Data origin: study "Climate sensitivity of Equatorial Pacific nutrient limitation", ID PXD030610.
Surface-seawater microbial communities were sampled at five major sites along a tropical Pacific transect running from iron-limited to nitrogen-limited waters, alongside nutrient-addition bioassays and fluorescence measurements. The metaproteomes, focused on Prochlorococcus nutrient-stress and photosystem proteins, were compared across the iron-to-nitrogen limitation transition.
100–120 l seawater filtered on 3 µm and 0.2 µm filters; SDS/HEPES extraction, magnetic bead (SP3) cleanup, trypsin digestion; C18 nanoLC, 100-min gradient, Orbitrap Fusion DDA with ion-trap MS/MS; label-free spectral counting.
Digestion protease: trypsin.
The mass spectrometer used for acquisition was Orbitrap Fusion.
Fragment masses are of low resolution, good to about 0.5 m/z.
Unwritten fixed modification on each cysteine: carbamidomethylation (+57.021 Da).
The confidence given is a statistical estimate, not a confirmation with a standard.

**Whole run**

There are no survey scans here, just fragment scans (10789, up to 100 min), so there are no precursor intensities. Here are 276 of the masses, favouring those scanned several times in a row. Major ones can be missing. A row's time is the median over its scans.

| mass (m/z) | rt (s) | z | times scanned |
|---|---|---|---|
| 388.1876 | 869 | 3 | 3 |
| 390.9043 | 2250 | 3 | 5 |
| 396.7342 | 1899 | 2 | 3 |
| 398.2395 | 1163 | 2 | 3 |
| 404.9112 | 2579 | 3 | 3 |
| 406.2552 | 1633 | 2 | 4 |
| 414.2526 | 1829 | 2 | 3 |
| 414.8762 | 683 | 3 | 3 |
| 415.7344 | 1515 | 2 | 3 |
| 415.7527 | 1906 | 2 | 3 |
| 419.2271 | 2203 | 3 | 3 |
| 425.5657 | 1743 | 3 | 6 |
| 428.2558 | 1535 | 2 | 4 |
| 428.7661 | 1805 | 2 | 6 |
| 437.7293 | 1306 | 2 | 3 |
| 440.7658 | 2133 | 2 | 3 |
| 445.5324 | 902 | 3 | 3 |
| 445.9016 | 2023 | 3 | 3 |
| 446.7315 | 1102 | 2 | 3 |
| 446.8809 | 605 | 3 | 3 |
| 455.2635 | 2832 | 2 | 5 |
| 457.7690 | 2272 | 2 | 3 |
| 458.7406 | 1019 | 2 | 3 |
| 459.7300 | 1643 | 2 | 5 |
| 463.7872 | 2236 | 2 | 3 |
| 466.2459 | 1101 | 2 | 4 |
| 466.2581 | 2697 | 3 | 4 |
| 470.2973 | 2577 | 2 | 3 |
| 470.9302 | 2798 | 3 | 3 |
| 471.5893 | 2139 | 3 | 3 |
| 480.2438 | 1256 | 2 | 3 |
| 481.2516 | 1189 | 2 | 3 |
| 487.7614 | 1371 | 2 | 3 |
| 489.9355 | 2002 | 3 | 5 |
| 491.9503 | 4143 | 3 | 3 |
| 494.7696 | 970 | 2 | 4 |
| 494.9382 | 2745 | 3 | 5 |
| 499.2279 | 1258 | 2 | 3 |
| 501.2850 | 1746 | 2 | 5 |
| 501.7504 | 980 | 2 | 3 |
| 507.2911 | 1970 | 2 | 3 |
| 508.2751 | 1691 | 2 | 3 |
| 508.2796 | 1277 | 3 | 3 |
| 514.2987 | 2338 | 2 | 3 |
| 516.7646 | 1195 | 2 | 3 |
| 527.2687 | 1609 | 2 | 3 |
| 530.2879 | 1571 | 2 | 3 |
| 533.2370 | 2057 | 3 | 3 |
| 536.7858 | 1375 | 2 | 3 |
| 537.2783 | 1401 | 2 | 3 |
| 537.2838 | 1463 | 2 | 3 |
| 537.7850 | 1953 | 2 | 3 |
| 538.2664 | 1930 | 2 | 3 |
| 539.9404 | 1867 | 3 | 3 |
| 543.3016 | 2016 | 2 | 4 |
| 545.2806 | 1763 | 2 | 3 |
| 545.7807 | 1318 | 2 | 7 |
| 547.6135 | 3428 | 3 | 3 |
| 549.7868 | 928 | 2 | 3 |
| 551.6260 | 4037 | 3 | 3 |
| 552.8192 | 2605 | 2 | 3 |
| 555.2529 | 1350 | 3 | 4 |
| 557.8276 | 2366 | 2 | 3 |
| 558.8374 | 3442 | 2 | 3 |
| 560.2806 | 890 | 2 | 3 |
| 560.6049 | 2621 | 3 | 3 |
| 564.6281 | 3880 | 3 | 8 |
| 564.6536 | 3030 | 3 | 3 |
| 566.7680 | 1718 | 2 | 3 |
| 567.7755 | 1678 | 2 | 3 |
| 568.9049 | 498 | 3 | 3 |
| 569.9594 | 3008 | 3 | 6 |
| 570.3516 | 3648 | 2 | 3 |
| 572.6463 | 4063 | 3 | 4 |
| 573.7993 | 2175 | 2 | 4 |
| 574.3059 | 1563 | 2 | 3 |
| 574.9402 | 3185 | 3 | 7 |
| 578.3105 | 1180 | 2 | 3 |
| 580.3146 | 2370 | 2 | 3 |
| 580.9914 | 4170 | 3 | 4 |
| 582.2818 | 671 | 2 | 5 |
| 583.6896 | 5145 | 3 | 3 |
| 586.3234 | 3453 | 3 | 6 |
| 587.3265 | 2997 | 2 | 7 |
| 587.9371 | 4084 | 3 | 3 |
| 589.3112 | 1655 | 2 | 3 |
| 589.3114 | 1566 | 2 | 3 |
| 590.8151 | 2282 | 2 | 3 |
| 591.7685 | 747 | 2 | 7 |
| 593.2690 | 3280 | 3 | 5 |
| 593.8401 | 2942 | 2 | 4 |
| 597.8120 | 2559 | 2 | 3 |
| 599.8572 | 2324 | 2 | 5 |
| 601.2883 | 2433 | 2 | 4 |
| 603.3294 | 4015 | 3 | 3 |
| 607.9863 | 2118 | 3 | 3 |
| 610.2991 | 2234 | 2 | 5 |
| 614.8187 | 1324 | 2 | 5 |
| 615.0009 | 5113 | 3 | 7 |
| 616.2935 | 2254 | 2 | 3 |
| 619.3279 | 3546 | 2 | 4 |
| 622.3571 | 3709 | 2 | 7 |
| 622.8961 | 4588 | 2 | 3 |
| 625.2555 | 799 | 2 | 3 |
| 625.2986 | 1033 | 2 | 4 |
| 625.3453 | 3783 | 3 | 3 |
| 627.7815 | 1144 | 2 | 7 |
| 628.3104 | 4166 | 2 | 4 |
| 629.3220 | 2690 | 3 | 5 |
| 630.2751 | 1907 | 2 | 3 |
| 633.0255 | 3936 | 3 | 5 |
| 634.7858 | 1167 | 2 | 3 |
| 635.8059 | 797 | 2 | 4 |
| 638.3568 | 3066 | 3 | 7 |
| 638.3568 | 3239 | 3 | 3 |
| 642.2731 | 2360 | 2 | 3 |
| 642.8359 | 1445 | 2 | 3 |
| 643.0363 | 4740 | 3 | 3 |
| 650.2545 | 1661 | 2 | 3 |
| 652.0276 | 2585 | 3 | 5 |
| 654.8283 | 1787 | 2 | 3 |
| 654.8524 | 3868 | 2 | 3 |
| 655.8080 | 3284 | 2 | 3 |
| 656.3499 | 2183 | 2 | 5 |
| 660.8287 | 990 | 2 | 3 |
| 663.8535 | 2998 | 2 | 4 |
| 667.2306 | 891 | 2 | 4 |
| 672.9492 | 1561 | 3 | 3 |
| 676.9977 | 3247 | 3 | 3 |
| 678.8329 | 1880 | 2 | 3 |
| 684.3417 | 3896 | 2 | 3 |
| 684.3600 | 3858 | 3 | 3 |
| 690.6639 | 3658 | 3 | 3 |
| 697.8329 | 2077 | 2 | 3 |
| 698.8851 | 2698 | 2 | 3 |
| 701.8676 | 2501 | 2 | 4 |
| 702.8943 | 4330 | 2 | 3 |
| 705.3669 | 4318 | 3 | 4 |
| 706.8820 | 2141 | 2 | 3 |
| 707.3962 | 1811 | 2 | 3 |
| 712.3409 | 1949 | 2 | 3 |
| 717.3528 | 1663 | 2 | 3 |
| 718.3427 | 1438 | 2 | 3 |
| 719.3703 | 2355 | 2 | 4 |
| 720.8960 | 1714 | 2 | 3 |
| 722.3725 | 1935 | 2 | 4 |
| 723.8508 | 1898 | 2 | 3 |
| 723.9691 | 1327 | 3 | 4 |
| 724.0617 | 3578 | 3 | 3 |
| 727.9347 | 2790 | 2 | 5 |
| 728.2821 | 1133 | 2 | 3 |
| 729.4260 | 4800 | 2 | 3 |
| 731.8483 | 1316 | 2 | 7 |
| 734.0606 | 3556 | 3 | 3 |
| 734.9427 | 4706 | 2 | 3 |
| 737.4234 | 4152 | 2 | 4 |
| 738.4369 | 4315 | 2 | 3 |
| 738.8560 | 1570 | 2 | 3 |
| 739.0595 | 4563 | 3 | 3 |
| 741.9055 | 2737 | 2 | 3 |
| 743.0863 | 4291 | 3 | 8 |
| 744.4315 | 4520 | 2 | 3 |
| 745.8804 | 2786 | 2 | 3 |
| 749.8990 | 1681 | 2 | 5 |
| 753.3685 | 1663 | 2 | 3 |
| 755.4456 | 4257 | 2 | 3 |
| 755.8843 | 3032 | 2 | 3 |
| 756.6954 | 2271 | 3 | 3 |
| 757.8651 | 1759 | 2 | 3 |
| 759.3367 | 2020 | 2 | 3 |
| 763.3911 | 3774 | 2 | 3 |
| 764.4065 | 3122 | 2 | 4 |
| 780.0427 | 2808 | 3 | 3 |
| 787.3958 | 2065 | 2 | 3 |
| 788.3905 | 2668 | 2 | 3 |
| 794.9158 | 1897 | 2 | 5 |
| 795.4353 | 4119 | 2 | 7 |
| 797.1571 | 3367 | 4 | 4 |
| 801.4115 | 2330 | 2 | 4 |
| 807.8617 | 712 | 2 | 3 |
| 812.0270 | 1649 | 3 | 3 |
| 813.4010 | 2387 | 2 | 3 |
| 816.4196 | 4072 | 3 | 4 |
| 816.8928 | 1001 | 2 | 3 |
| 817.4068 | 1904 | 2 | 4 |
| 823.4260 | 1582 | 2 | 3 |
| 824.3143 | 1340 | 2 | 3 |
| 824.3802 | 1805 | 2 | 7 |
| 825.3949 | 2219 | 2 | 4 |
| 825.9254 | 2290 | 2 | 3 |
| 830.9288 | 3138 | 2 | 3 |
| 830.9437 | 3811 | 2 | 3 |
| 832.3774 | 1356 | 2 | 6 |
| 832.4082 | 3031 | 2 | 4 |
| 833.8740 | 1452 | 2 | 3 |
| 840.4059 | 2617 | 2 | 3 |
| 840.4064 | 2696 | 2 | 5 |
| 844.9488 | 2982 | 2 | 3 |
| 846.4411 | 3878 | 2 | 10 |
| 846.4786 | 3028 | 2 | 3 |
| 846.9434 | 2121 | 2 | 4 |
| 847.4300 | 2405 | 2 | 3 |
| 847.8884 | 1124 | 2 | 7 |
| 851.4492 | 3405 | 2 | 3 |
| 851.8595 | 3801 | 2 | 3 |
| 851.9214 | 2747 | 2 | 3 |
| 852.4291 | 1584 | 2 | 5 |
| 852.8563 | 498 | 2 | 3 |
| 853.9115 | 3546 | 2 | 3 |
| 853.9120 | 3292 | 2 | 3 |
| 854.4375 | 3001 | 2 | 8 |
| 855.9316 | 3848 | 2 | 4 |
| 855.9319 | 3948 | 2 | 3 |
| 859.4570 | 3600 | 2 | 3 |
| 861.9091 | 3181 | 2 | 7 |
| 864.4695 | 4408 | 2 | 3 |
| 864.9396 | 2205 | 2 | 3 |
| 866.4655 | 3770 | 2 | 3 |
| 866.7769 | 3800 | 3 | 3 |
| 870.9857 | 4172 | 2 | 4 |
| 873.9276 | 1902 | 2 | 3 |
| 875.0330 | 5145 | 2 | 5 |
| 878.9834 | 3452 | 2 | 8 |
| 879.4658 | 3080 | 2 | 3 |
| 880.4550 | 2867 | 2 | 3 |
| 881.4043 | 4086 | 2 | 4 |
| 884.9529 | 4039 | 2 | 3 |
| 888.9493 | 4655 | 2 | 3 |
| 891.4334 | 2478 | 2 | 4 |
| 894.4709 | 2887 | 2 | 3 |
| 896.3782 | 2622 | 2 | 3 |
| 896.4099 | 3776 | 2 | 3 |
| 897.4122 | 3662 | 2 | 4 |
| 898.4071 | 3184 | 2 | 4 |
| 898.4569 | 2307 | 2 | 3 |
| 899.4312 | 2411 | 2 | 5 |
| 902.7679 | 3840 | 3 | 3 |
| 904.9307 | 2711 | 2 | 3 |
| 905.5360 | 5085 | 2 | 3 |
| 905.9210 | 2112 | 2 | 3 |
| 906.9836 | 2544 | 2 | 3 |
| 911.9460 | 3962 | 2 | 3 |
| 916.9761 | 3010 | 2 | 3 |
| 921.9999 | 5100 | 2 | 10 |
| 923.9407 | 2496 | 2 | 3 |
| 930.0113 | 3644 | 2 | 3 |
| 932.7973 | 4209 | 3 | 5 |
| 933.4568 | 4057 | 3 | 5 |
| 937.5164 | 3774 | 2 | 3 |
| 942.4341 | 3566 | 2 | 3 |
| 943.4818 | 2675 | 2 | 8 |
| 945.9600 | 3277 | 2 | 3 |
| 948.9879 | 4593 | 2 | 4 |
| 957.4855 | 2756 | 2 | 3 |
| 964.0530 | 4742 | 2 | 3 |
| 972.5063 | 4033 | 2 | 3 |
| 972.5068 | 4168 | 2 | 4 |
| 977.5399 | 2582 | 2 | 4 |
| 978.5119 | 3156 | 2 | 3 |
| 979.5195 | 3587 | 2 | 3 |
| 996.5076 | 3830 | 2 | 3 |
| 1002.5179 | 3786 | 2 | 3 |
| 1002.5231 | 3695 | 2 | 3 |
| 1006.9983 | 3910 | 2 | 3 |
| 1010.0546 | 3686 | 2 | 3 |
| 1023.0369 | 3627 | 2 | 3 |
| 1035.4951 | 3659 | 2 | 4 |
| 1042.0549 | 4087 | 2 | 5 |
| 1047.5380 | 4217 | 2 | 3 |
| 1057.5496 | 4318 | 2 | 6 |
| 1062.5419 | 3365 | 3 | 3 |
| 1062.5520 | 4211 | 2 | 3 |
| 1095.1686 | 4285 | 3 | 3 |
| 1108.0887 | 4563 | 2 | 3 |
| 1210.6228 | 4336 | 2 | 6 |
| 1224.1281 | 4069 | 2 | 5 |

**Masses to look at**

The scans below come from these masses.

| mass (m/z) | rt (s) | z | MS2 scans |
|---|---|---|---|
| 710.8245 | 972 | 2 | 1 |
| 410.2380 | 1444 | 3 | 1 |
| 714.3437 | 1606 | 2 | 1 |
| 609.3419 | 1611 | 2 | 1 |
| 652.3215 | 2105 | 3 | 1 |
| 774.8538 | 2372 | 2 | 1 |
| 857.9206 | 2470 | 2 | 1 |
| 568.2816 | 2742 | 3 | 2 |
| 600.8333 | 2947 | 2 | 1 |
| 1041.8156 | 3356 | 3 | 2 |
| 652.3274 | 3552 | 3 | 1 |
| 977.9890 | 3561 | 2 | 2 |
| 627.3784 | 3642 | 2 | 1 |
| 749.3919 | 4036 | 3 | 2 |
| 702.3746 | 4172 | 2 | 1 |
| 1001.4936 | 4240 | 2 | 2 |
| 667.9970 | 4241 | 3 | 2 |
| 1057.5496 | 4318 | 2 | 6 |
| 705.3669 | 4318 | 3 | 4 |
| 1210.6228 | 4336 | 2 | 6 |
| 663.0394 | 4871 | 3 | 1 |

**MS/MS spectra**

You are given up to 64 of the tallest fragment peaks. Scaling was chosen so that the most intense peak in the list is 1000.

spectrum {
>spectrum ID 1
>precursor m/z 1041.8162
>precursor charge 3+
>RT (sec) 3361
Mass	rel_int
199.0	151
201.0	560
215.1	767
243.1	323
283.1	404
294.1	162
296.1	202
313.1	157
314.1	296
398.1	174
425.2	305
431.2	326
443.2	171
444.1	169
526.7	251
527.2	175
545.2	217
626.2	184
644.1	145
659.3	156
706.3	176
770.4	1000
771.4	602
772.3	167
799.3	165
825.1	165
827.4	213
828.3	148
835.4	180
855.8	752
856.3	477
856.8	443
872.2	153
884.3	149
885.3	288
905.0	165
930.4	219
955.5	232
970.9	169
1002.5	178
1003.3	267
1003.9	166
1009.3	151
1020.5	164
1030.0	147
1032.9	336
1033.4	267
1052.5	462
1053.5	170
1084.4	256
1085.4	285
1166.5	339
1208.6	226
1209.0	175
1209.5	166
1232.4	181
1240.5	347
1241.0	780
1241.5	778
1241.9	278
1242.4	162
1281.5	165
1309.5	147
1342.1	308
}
Assignments: 294.1: y2, 431.2: y3, 770.4: y6, 884.3: y7, 955.5: y8, 1052.5: y9, 526.7: y9^2+, 1166.5: y10, 1281.5: y11, 855.8: y15^2+, 1003.3: y17^2+, 1084.4: y18^2+, 1241.0: y21^2+, 827.4: y21^3+, 243.1: b2, 314.1: b3, 443.2: b4, 644.1: b6, 1085.4: b19^2+, 296.1: b3-18, 425.2: b4-18, 626.2: b6-18, 215.1: a2, 771.4: y6 M+1, 1053.5: y9 M+1
Proposed sequence: EIAESNPSQYFM[+15.9949]PGQFDNPANPEIHFK [very strong]

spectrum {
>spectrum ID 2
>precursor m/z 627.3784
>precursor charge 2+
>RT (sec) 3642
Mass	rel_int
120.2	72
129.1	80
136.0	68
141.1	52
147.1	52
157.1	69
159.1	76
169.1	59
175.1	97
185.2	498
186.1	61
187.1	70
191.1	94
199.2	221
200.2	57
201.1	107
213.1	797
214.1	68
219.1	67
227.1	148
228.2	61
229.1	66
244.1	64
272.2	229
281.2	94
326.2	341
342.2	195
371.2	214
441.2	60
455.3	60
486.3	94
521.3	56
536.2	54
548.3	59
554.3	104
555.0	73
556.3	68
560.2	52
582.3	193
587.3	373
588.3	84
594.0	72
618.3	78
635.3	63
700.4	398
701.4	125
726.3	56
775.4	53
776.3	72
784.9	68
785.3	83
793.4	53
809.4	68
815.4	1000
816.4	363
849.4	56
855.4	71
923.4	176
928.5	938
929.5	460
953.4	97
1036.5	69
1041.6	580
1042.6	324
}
Assignments: 175.1: y1, 272.2: y2, 371.2: y3, 486.3: y4, 587.3: y5, 700.4: y6, 815.4: y7, 928.5: y8, 1041.6: y9, 521.3: y9^2+, 213.1: b2, 326.2: b3, 554.3: b5, 157.1: y1-18, 536.2: b5-18, 185.2: a2, 618.3: precursor-18^2+, 588.3: y5 M+1, 701.4: y6 M+1, 816.4: y7 M+1, 929.5: y8 M+1, 1042.6: y9 M+1
Proposed sequence: VLILDITDVPR [very strong]

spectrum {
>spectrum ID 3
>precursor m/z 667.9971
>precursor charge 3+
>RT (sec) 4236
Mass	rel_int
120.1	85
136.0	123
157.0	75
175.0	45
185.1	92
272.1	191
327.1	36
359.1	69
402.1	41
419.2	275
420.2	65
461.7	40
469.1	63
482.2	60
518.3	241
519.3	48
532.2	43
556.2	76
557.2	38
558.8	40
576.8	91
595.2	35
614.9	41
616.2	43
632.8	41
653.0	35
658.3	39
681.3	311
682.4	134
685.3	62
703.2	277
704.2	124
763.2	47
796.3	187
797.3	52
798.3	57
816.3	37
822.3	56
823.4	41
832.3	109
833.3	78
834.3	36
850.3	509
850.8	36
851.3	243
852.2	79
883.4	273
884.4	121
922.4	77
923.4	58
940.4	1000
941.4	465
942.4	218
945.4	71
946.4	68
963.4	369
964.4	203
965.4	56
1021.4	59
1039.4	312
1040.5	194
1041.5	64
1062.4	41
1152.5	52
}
Assignments: 175.0: y1, 272.1: y2, 419.2: y3, 518.3: y4, 681.3: y5, 796.3: y6, 883.4: y7, 940.4: y8, 1039.4: y9, 1152.5: y10, 576.8: y10^2+, 185.1: b2, 327.1: b4, 556.2: b7, 703.2: b8, 850.3: b9, 963.4: b10, 482.2: b10^2+, 1062.4: b11, 402.1: y3-17, 922.4: y8-18, 1021.4: y9-18, 685.3: b8-18, 832.3: b9-18, 945.4: b10-18, 120.1: F immonium, 136.0: Y immonium, 420.2: y3 M+1, 519.3: y4 M+1, 557.2: b7 M+1, 682.4: y5 M+1, 704.2: b8 M+1, 797.3: y6 M+1, 884.4: y7 M+1, 941.4: y8 M+1, 964.4: b10 M+1, 1040.5: y9 M+1
Proposed sequence: SPAAGGDFFLVGSDYVFPR [very strong]

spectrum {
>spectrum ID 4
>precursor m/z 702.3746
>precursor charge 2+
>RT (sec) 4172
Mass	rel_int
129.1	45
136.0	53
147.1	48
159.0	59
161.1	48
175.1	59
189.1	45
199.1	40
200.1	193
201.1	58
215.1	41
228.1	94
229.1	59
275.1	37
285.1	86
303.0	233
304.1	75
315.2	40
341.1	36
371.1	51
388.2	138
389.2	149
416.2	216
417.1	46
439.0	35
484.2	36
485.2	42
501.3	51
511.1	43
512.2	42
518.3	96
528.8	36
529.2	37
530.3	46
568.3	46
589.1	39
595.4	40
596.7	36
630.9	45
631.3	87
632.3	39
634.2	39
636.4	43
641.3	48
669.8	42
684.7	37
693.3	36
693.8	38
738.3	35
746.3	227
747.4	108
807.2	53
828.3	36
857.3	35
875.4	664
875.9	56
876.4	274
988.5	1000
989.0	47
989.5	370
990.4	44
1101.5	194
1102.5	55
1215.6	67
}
Assignments: 175.1: y1, 389.2: y3, 518.3: y4, 631.3: y5, 746.3: y6, 875.4: y7, 988.5: y8, 1101.5: y9, 1215.6: y10, 189.1: b2, 303.0: b3, 416.2: b4, 529.2: b5, 371.1: y3-18, 857.3: y7-18, 285.1: b3-18, 641.3: b6-17, 161.1: a2, 275.1: a3, 388.2: a4, 693.3: precursor-18^2+, 417.1: b4 M+1, 632.3: y5 M+1, 747.4: y6 M+1, 1102.5: y9 M+1
Proposed sequence: TSNILEDLETLR [very strong]

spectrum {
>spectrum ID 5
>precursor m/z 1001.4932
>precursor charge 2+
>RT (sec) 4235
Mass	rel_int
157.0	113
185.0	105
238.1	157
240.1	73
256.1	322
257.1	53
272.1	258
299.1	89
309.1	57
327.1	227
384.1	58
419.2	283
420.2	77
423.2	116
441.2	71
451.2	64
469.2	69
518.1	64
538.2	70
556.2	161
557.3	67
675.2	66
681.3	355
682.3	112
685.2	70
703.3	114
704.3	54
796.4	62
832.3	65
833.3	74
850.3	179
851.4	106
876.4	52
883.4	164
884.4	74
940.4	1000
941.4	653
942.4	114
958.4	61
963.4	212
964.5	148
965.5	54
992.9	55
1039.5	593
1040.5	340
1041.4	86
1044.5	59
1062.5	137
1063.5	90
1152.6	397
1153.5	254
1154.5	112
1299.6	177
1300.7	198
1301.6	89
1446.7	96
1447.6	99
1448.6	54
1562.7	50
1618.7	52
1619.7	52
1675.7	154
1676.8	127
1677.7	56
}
The same neutral mass as scan 3, in a different charge state and at about the same time. Shared peaks include that scan's y3, y4, y5, y6, y7, y8, y9 and y10.
Assignments: 272.1: y2, 419.2: y3, 518.1: y4, 681.3: y5, 796.4: y6, 883.4: y7, 940.4: y8, 1039.5: y9, 1152.6: y10, 1299.6: y11, 1446.7: y12, 1618.7: y14, 1675.7: y15, 958.4: y18^2+, 185.0: b2, 256.1: b3, 327.1: b4, 384.1: b5, 441.2: b6, 556.2: b7, 703.3: b8, 850.3: b9, 963.4: b10, 1062.5: b11, 238.1: b3-18, 309.1: b4-18, 423.2: b6-18, 538.2: b7-18, 685.2: b8-18, 832.3: b9-18, 833.3: b9-17, 1044.5: b11-18, 299.1: a4, 675.2: a8, 157.0: a2 or y1-18, 420.2: y3 M+1, 557.3: b7 M+1, 682.3: y5 M+1, 704.3: b8 M+1, 851.4: b9 M+1, 884.4: y7 M+1, 941.4: y8 M+1, 964.5: b10 M+1, 1040.5: y9 M+1, 1063.5: b11 M+1, 1153.5: y10 M+1, 1447.6: y12 M+1, 1619.7: y14 M+1, 1676.8: y15 M+1
Proposed sequence: SPAAGGDFFLVGSDYVFPR [very strong]

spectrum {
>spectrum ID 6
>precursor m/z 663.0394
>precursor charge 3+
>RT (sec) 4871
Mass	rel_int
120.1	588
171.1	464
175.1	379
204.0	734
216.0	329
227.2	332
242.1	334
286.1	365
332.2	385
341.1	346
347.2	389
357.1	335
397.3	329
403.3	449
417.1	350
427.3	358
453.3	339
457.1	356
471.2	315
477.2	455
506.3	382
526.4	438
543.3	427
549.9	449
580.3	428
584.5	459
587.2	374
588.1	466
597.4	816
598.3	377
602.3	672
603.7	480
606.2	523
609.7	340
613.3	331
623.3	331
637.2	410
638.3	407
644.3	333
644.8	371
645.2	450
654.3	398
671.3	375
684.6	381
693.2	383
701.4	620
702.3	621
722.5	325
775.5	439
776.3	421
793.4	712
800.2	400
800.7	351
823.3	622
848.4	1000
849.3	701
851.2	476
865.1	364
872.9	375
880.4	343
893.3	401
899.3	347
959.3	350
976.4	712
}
Assignments: 204.0: y2, 332.2: y3, 403.3: y4, 602.3: y6, 701.4: y7, 848.4: y8, 976.4: y9, 242.1: b2, 597.4: b5, 793.4: b7, 506.3: b9^2+, 120.1: F immonium, 598.3: b5 M+1, 849.3: y8 M+1
Proposed sequence: QILIEPVFAQFVQAAQGK [very strong]

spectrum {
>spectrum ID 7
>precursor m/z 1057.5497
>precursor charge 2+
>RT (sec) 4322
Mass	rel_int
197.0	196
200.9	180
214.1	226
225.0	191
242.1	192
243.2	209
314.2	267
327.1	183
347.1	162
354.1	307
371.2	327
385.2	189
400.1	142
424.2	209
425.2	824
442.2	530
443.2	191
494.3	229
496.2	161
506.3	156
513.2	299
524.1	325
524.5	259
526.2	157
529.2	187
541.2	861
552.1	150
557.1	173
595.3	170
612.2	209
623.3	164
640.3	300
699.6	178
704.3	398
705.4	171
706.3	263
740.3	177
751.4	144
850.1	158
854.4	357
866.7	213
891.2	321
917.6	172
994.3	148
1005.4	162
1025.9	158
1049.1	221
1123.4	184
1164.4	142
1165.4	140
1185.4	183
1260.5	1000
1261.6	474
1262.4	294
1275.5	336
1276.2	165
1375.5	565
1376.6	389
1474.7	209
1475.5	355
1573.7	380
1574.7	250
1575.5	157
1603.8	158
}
Assignments: 347.1: y3, 494.3: y4, 704.3: y6, 1005.4: y8, 1260.5: y11, 1375.5: y12, 1474.7: y13, 1573.7: y14, 242.1: b2, 371.2: b3, 442.2: b4, 541.2: b5, 640.3: b6, 854.4: b8, 225.0: b2-17, 354.1: b3-17, 424.2: b4-18, 425.2: b4-17, 623.3: b6-17, 214.1: a2, 513.2: a5, 612.2: a6, 443.2: b4 M+1, 705.4: y6 M+1, 1261.6: y11 M+1, 1376.6: y12 M+1, 1574.7: y14 M+1
Proposed sequence: QLEAVVVDPASDWPLFAEK [very strong]

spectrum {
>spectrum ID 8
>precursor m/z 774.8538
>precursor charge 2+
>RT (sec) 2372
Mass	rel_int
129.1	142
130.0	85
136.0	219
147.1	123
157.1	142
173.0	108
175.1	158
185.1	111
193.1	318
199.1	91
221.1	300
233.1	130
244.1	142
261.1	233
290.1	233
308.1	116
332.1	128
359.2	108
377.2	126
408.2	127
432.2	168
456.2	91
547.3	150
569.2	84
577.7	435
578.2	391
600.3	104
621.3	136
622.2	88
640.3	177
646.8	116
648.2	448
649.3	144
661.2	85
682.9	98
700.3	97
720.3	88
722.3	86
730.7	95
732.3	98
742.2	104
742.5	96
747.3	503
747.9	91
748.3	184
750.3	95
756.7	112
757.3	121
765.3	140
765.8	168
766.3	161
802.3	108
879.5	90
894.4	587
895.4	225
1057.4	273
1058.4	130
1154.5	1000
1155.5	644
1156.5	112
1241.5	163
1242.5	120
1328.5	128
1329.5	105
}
Assignments: 175.1: y1, 432.2: y3, 547.3: y4, 648.2: y5, 747.3: y6, 894.4: y7, 1057.4: y8, 1154.5: y9, 577.7: y9^2+, 1241.5: y10, 621.3: y10^2+, 1328.5: y11, 221.1: b2, 308.1: b3, 802.3: b7, 157.1: y1-18, 290.1: b3-18, 377.2: b4-18, 193.1: a2, 765.8: precursor-18^2+, 136.0: Y immonium, 649.3: y5 M+1, 895.4: y7 M+1, 1058.4: y8 M+1, 1155.5: y9 M+1, 1242.5: y10 M+1, 1329.5: y11 M+1
Proposed sequence: GYSSPYFVTDQER [very strong]

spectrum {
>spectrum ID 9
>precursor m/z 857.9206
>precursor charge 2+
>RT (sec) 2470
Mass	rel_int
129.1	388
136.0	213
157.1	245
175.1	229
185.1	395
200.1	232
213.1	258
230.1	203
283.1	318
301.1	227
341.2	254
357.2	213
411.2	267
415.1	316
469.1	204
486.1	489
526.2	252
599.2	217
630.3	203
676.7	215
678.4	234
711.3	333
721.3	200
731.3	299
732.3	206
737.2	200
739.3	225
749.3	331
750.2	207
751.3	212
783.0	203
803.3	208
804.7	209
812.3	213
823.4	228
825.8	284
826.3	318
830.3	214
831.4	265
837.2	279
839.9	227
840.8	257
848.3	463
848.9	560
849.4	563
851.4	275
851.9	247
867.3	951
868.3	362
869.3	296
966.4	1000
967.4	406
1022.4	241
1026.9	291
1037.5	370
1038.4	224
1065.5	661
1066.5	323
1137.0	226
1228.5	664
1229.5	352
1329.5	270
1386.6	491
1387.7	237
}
Assignments: 411.2: y3, 526.2: y4, 711.3: y6, 867.3: y8, 966.4: y9, 1065.5: y10, 1228.5: y11, 1329.5: y12, 1386.6: y13, 230.1: b3, 749.3: b8, 848.3: b9, 129.1: y1-18, 469.1: b6-18, 731.3: b8-18, 830.3: b9-18, 301.1: a4, 721.3: a8, 848.9: precursor-18^2+, 136.0: Y immonium, 750.2: b8 M+1, 868.3: y8 M+1, 967.4: y9 M+1, 1066.5: y10 M+1, 1229.5: y11 M+1, 1387.7: y13 M+1
Proposed sequence: GDGVGTYVVGVNADTYK [very strong]

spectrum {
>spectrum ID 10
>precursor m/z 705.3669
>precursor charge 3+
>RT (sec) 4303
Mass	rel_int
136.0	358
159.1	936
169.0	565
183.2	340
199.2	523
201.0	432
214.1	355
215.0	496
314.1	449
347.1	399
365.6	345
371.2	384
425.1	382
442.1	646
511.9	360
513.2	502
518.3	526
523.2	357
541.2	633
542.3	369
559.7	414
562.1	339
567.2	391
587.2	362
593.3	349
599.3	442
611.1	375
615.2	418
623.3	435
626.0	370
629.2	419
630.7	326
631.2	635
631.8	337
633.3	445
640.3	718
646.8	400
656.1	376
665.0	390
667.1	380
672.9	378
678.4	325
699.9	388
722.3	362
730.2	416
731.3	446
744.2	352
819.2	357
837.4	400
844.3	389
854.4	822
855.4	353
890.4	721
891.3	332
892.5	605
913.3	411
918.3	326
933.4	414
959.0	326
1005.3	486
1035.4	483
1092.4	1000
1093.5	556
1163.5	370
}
The same neutral mass as scan 7, in a different charge state and at about the same time. Recurring here: that scan's b3, b4, b5, b6, b8, y3 and y8.
Assignments: 347.1: y3, 890.4: y7, 1005.3: y8, 1092.4: y9, 1163.5: y10, 631.2: y11^2+, 371.2: b3, 442.1: b4, 541.2: b5, 640.3: b6, 854.4: b8, 511.9: b10^2+, 214.1: a2, 837.4: y15^2+ or b8-17, 159.1: W immonium, 855.4: b8 M+1, 891.3: y7 M+1, 1093.5: y9 M+1
Proposed sequence: QLEAVVVDPASDWPLFAEK [very strong]

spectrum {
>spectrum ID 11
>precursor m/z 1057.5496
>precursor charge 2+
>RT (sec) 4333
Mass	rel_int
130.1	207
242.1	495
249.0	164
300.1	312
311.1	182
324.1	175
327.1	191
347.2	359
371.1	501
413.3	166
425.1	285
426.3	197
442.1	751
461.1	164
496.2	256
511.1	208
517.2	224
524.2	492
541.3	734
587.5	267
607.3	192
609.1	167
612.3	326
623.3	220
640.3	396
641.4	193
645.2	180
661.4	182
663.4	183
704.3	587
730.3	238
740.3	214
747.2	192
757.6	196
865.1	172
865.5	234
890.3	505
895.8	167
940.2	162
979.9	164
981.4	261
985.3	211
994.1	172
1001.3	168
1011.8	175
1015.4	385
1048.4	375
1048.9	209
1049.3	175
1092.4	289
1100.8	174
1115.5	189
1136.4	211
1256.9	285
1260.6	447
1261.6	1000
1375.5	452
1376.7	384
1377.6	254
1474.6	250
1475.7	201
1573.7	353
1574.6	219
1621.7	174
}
The same precursor as scan 7 and at about the same time. Shared peaks include scan 7's b5, b6, y3, y6, y11, y12, y13 and y14.
Assignments: 347.2: y3, 607.3: y5, 704.3: y6, 890.3: y7, 1092.4: y9, 1260.6: y11, 1375.5: y12, 1474.6: y13, 1573.7: y14, 242.1: b2, 371.1: b3, 442.1: b4, 541.3: b5, 640.3: b6, 130.1: y1-17, 425.1: b4-17, 524.2: b5-17, 623.3: b6-17, 612.3: a6, 1048.4: precursor-18^2+, 641.4: b6 M+1, 1376.7: y12 M+1, 1475.7: y13 M+1, 1574.6: y14 M+1
Proposed sequence: QLEAVVVDPASDWPLFAEK [strong]

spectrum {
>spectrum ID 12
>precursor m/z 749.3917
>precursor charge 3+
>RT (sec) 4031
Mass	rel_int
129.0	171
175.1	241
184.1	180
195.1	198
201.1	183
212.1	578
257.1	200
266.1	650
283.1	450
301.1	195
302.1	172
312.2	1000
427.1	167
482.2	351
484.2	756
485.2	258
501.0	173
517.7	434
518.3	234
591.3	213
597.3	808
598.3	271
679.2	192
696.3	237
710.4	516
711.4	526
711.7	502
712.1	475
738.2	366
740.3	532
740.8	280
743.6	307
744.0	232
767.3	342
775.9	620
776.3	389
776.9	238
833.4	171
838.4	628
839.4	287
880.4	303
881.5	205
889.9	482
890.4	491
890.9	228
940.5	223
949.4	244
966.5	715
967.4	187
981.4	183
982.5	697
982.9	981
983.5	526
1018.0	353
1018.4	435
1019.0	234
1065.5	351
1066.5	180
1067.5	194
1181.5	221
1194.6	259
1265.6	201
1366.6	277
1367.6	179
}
Assignments: 175.1: y1, 312.2: y2, 427.1: y3, 484.2: y4, 597.3: y5, 710.4: y6, 838.4: y7, 966.5: y8, 1065.5: y9, 1194.6: y10, 1265.6: y11, 1366.6: y12, 740.3: y13^2+, 775.9: y14^2+, 890.4: y16^2+, 982.9: y18^2+, 1018.4: y19^2+, 711.4: y20^3+, 212.1: b2, 283.1: b3, 696.3: b7, 767.3: b8, 880.4: b9, 981.4: b10, 1181.5: b12, 591.3: b12^2+, 949.4: y8-17, 195.1: b2-17, 266.1: b3-17, 482.2: b10-18^2+, 184.1: a2, 517.7: y14^3+ or b11-18^2+, 679.2: y19^3+ or b7-17, 743.6: precursor-18^3+, 485.2: y4 M+1, 598.3: y5 M+1, 839.4: y7 M+1, 881.5: b9 M+1, 967.4: y8 M+1, 1367.6: y12 M+1
Proposed sequence: NPAGQDIALTAEVQQLLGDHR [very strong]

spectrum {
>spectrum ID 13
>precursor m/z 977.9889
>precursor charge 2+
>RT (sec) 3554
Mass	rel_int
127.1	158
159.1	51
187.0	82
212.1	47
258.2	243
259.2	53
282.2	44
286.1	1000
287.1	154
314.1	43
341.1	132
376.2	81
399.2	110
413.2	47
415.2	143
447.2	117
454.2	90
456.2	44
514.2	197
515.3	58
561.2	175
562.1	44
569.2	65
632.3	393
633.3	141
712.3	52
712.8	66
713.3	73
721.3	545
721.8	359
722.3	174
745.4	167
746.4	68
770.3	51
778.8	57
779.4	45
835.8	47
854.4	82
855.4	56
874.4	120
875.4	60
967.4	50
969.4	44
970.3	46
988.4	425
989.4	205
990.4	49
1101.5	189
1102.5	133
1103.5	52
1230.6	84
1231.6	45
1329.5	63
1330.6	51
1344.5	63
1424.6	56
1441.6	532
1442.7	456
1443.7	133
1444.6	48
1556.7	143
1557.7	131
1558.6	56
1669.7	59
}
Assignments: 376.2: y3, 447.2: y4, 561.2: y5, 632.3: y6, 745.4: y7, 874.4: y8, 988.4: y9, 1101.5: y10, 1230.6: y11, 1344.5: y12, 1441.6: y13, 721.3: y13^2+, 1556.7: y14, 778.8: y14^2+, 1669.7: y15, 835.8: y15^2+, 286.1: b2, 399.2: b3, 514.2: b4, 854.4: b7, 967.4: b8, 970.3: y9-18, 1424.6: y13-17, 712.3: y13-18^2+, 258.2: a2, 159.1: W immonium, 515.3: b4 M+1, 562.1: y5 M+1, 633.3: y6 M+1, 746.4: y7 M+1, 855.4: b7 M+1, 875.4: y8 M+1, 989.4: y9 M+1, 1102.5: y10 M+1, 1231.6: y11 M+1, 1442.7: y13 M+1, 1557.7: y14 M+1
Proposed sequence: VWLDPNEINEIANANSR [very strong]

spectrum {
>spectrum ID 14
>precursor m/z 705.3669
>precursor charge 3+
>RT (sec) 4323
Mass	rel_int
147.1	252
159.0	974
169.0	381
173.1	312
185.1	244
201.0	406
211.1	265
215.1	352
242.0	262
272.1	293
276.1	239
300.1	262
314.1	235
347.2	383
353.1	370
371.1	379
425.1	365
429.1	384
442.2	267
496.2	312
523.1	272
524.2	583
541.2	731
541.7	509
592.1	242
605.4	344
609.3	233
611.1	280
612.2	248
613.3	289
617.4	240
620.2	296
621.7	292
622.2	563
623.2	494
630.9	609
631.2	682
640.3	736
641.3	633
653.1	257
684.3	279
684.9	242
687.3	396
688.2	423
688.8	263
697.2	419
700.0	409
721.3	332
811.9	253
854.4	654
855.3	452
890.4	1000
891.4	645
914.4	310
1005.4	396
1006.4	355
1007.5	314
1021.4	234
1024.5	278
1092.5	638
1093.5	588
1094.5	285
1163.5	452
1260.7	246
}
The same precursor as scan 10 and at about the same time. The peaks in common include that scan's b6, b8, y3, y7, y8, y9, y10 and y11^2+.
Assignments: 147.1: y1, 276.1: y2, 347.2: y3, 890.4: y7, 1005.4: y8, 1092.5: y9, 1163.5: y10, 1260.7: y11, 631.2: y11^2+, 688.2: y12^2+, 242.0: b2, 371.1: b3, 442.2: b4, 541.2: b5, 640.3: b6, 854.4: b8, 613.3: b12^2+, 524.2: b5-17, 721.3: b7-18, 353.1: b3-18 or y6^2+, 159.0: W immonium, 855.3: b8 M+1, 891.4: y7 M+1
Proposed sequence: QLEAVVVDPASDWPLFAEK [very strong]

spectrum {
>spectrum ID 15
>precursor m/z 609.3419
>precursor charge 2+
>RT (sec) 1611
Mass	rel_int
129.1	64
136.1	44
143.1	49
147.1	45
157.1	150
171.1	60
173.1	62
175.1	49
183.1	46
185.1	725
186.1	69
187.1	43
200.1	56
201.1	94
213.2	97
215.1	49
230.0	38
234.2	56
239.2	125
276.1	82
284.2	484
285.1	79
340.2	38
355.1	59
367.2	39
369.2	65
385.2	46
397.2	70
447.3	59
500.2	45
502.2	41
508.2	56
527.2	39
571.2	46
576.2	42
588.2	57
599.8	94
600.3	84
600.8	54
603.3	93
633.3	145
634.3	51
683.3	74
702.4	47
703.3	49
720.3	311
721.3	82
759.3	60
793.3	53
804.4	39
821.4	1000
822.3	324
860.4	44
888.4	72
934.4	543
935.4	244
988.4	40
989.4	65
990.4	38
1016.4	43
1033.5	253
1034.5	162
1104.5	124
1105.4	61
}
Assignments: 147.1: y1, 234.2: y2, 447.3: y4, 576.2: y5, 633.3: y6, 720.3: y7, 821.4: y8, 934.4: y9, 1033.5: y10, 1104.5: y11, 185.1: b2, 284.2: b3, 397.2: b4, 129.1: y1-18, 702.4: y7-18, 703.3: y7-17, 804.4: y8-17, 1016.4: y10-17, 157.1: a2, 369.2: a4, 600.3: precursor-18^2+, 634.3: y6 M+1, 721.3: y7 M+1, 822.3: y8 M+1, 935.4: y9 M+1, 1034.5: y10 M+1, 1105.4: y11 M+1
Proposed sequence: IAVITSGENVSK [very strong]

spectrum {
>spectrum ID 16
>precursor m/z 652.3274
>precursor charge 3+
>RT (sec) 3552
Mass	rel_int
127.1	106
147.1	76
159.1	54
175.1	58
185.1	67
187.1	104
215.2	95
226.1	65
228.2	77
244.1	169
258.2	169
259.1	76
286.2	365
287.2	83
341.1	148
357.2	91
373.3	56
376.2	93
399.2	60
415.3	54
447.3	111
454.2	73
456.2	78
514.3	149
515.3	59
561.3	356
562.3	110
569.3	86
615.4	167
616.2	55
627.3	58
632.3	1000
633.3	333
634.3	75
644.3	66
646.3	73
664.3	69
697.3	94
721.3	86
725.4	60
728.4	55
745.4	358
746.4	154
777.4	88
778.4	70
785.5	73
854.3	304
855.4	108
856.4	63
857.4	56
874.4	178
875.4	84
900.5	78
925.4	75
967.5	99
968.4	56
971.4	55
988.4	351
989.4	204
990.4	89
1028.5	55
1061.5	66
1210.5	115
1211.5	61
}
The same neutral mass as scan 13, in a different charge state and at about the same time. Recurring here: scan 13's y3, y4, y5, y6, y7, y8, y9 and y13^2+.
Assignments: 175.1: y1, 376.2: y3, 447.3: y4, 561.3: y5, 632.3: y6, 745.4: y7, 373.3: y7^2+, 874.4: y8, 988.4: y9, 721.3: y13^2+, 286.2: b2, 399.2: b3, 514.3: b4, 725.4: b6, 854.3: b7, 967.5: b8, 1210.5: b10, 244.1: y2-18, 728.4: y7-17, 258.2: a2, 159.1: W immonium, 515.3: b4 M+1, 562.3: y5 M+1, 633.3: y6 M+1, 746.4: y7 M+1, 855.4: b7 M+1, 875.4: y8 M+1, 968.4: b8 M+1, 989.4: y9 M+1, 1211.5: b10 M+1
Proposed sequence: VWLDPNEINEIANANSR [very strong]

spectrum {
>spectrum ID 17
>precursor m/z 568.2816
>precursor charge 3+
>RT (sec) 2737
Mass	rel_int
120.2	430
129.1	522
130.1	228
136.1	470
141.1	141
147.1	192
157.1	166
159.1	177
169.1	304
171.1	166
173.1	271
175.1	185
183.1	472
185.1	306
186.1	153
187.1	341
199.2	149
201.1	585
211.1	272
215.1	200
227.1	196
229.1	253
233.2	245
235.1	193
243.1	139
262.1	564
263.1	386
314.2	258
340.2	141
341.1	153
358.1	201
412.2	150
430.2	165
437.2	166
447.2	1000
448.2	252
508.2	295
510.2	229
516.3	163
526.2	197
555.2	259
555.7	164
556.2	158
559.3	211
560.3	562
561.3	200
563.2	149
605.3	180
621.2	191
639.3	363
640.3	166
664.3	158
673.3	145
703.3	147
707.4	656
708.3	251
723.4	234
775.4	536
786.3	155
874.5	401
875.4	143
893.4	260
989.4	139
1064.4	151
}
Assignments: 262.1: y2, 447.2: y4, 560.3: y5, 707.4: y6, 893.4: y8, 1064.4: y10, 673.3: y13^2+, 229.1: b2, 358.1: b3, 526.2: b5, 639.3: b6, 430.2: y4-17, 989.4: y9-18, 211.1: b2-18, 340.2: b3-18, 437.2: b4-18, 508.2: b5-18, 563.2: b11-18^2+, 201.1: a2, 120.2: F immonium, 448.2: y4 M+1, 561.3: y5 M+1, 640.3: b6 M+1, 708.3: y6 M+1
Proposed sequence: EVEPALGNGEFLGQKD [very strong]

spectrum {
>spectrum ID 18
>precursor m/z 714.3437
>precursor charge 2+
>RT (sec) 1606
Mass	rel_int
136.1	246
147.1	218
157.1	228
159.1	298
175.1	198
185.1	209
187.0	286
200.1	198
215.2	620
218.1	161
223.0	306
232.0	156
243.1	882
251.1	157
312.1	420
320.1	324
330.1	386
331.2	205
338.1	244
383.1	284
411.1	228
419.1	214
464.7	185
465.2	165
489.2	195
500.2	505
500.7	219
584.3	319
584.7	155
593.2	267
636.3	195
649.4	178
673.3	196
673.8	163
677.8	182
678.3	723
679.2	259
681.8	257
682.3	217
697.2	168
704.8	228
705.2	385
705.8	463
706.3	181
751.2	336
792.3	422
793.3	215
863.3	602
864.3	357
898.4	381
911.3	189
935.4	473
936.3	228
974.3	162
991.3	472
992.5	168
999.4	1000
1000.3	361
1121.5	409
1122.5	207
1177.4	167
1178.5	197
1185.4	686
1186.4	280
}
Assignments: 147.1: y1, 218.1: y2, 489.2: y5, 636.3: y6, 751.2: y7, 898.4: y8, 999.4: y9, 500.2: y9^2+, 1185.4: y11, 593.2: y11^2+, 243.1: b2, 330.1: b3, 792.3: b7, 200.1: y2-18, 312.1: b3-18, 411.1: b4-18, 215.2: a2, 911.3: a8, 705.8: precursor-18^2+, 793.3: b7 M+1, 1000.3: y9 M+1, 1186.4: y11 M+1
Proposed sequence: LESVTM[+15.9949]DM[+15.9949]LGTAK [very strong]

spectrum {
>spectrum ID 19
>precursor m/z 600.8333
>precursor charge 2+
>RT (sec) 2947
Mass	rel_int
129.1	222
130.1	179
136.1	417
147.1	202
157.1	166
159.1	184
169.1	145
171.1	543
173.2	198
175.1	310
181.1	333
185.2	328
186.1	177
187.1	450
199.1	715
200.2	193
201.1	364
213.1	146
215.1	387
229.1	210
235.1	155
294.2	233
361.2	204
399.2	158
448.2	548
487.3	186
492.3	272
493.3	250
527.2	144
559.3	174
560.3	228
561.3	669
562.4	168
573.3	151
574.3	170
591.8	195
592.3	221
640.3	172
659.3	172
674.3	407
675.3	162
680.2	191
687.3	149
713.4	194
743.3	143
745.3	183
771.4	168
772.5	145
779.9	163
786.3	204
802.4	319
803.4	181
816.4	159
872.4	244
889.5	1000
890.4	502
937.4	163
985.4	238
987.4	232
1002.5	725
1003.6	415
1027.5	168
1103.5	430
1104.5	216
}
Assignments: 175.1: y1, 448.2: y4, 561.3: y5, 674.3: y6, 802.4: y7, 889.5: y8, 1002.5: y9, 1103.5: y10, 199.1: b2, 399.2: b4, 527.2: b5, 640.3: b6, 157.1: y1-18, 181.1: b2-18, 294.2: b3-18, 171.1: a2, 591.8: precursor-18^2+, 562.4: y5 M+1, 675.3: y6 M+1, 803.4: y7 M+1, 890.4: y8 M+1, 1003.6: y9 M+1, 1104.5: y10 M+1
Proposed sequence: PTISQLIGSER [very strong]

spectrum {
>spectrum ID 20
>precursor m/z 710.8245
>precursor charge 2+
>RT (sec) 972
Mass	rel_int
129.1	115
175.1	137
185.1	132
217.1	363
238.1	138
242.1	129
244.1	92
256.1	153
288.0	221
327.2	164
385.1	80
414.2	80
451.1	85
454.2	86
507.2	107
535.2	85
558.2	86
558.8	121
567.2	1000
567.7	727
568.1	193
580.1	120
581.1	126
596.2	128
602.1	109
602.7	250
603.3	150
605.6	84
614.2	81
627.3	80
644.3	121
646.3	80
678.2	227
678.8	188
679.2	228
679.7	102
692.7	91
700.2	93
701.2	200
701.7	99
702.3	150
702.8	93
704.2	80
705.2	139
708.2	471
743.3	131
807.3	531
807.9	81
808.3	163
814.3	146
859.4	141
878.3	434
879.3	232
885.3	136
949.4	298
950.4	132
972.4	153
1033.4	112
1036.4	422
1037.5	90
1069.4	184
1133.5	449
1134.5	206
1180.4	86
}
Assignments: 175.1: y1, 451.1: y3, 580.1: y4, 708.2: y5, 807.3: y6, 878.3: y7, 1036.4: y9, 1133.5: y10, 567.2: y10^2+, 602.7: y11^2+, 217.1: b2, 288.0: b3, 385.1: b4, 614.2: b7, 596.2: b7-18, 701.7: precursor-18^2+, 879.3: y7 M+1, 1037.5: y9 M+1, 1134.5: y10 M+1
Proposed sequence: TDAPASAVQEM[+15.9949]ER [strong]

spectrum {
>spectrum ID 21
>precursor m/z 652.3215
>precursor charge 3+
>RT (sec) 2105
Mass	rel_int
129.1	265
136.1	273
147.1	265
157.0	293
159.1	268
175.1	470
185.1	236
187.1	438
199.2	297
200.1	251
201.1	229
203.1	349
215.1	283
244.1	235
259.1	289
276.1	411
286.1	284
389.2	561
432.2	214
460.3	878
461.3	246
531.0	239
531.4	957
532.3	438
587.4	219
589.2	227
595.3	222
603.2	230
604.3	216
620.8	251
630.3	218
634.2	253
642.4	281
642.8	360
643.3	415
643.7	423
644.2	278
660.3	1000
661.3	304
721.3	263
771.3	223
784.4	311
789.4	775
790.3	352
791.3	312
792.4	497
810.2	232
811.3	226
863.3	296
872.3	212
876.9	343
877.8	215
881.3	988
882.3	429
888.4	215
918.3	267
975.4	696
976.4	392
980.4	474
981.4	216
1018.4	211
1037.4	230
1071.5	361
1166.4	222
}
Assignments: 175.1: y1, 276.1: y2, 389.2: y3, 460.3: y4, 531.4: y5, 660.3: y6, 789.4: y7, 918.3: y8, 975.4: y9, 876.9: y18^2+, 203.1: b2, 810.2: b9, 881.3: b10, 980.4: b11, 1037.4: b12, 1166.4: b13, 784.4: b17^2+, 157.0: y1-18, 259.1: y2-17, 642.4: y6-18, 771.3: y7-18, 286.1: b3-18, 721.3: b8-18, 792.4: b9-18, 432.2: b5 or b10-18^2+, 461.3: y4 M+1, 532.3: y5 M+1, 661.3: y6 M+1, 790.3: y7 M+1, 882.3: b10 M+1, 976.4: y9 M+1, 981.4: b11 M+1
Proposed sequence: SDTAGIHGAAVGEEEAALTR [very strong]

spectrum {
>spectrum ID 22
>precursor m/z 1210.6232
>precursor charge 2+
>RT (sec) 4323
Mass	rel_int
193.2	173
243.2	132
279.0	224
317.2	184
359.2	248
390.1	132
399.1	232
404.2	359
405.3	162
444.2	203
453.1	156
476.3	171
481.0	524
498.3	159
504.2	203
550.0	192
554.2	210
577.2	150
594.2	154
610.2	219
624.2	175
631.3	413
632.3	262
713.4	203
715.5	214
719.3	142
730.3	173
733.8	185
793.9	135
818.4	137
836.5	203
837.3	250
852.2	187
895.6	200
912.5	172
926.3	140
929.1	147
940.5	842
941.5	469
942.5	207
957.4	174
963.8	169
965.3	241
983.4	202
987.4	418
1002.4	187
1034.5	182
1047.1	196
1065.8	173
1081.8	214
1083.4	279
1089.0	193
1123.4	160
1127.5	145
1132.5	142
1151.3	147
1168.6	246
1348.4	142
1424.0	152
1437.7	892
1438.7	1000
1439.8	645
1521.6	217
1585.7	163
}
Assignments: 317.2: y3, 404.2: y4, 631.3: y6, 730.3: y7, 940.5: y9, 1168.6: y11, 1437.7: y14, 719.3: y14^2+, 983.4: b8, 713.4: y7-17, 453.1: b4-18, 818.4: b7-18, 965.3: b8-18, 243.2: b2 or y2-17, 941.5: y9 M+1, 1438.7: y14 M+1
Proposed sequence: ELLDSYDFPGDDIPIVQVSGLK [strong]

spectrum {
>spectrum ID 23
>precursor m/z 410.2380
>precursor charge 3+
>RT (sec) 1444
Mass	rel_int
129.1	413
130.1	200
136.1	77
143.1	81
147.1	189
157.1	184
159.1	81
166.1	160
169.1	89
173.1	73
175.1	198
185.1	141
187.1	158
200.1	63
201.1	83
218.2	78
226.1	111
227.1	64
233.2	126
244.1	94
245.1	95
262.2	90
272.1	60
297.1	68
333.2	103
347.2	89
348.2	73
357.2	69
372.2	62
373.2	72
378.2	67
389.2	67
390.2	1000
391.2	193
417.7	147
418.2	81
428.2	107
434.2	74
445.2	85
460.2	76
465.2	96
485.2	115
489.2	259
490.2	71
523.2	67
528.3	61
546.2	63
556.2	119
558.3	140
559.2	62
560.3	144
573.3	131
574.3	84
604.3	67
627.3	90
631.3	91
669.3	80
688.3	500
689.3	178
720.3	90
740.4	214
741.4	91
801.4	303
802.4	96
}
Assignments: 175.1: y1, 262.2: y2, 333.2: y3, 390.2: y4, 489.2: y5, 560.3: y6, 631.3: y7, 688.3: y8, 801.4: y9, 465.2: y10^2+, 558.3: y12^2+, 185.1: b2, 428.2: b4, 669.3: b7, 740.4: b8, 244.1: y2-18, 372.2: y4-18, 373.2: y4-17, 157.1: a2 or y1-18, 245.1: y2-17 or y5^2+, 391.2: y4 M+1, 490.2: y5 M+1, 689.3: y8 M+1, 741.4: b8 M+1, 802.4: y9 M+1
Proposed sequence: LADKLGAAVGASR [very strong]

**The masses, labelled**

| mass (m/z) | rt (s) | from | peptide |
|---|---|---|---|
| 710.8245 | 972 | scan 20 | TDAPASAVQEM[+15.9949]ER |
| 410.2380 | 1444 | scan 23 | LADKLGAAVGASR |
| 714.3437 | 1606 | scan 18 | LESVTM[+15.9949]DM[+15.9949]LGTAK |
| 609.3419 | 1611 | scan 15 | IAVITSGENVSK |
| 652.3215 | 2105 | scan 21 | SDTAGIHGAAVGEEEAALTR |
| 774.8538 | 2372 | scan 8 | GYSSPYFVTDQER |
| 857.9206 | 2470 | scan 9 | GDGVGTYVVGVNADTYK |
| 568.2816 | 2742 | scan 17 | EVEPALGNGEFLGQKD |
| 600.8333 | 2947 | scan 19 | PTISQLIGSER |
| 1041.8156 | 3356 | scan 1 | EIAESNPSQYFM[+15.9949]PGQFDNPANPEIHFK |
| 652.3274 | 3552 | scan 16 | VWLDPNEINEIANANSR |
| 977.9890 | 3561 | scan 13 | VWLDPNEINEIANANSR |
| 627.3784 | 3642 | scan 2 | VLILDITDVPR |
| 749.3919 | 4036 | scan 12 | NPAGQDIALTAEVQQLLGDHR |
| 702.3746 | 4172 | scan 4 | TSNILEDLETLR |
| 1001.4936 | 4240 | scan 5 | SPAAGGDFFLVGSDYVFPR |
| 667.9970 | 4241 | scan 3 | SPAAGGDFFLVGSDYVFPR |
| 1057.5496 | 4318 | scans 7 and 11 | QLEAVVVDPASDWPLFAEK |
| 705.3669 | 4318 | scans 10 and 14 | QLEAVVVDPASDWPLFAEK |
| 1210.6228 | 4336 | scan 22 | ELLDSYDFPGDDIPIVQVSGLK |
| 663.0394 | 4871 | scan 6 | QILIEPVFAQFVQAAQGK |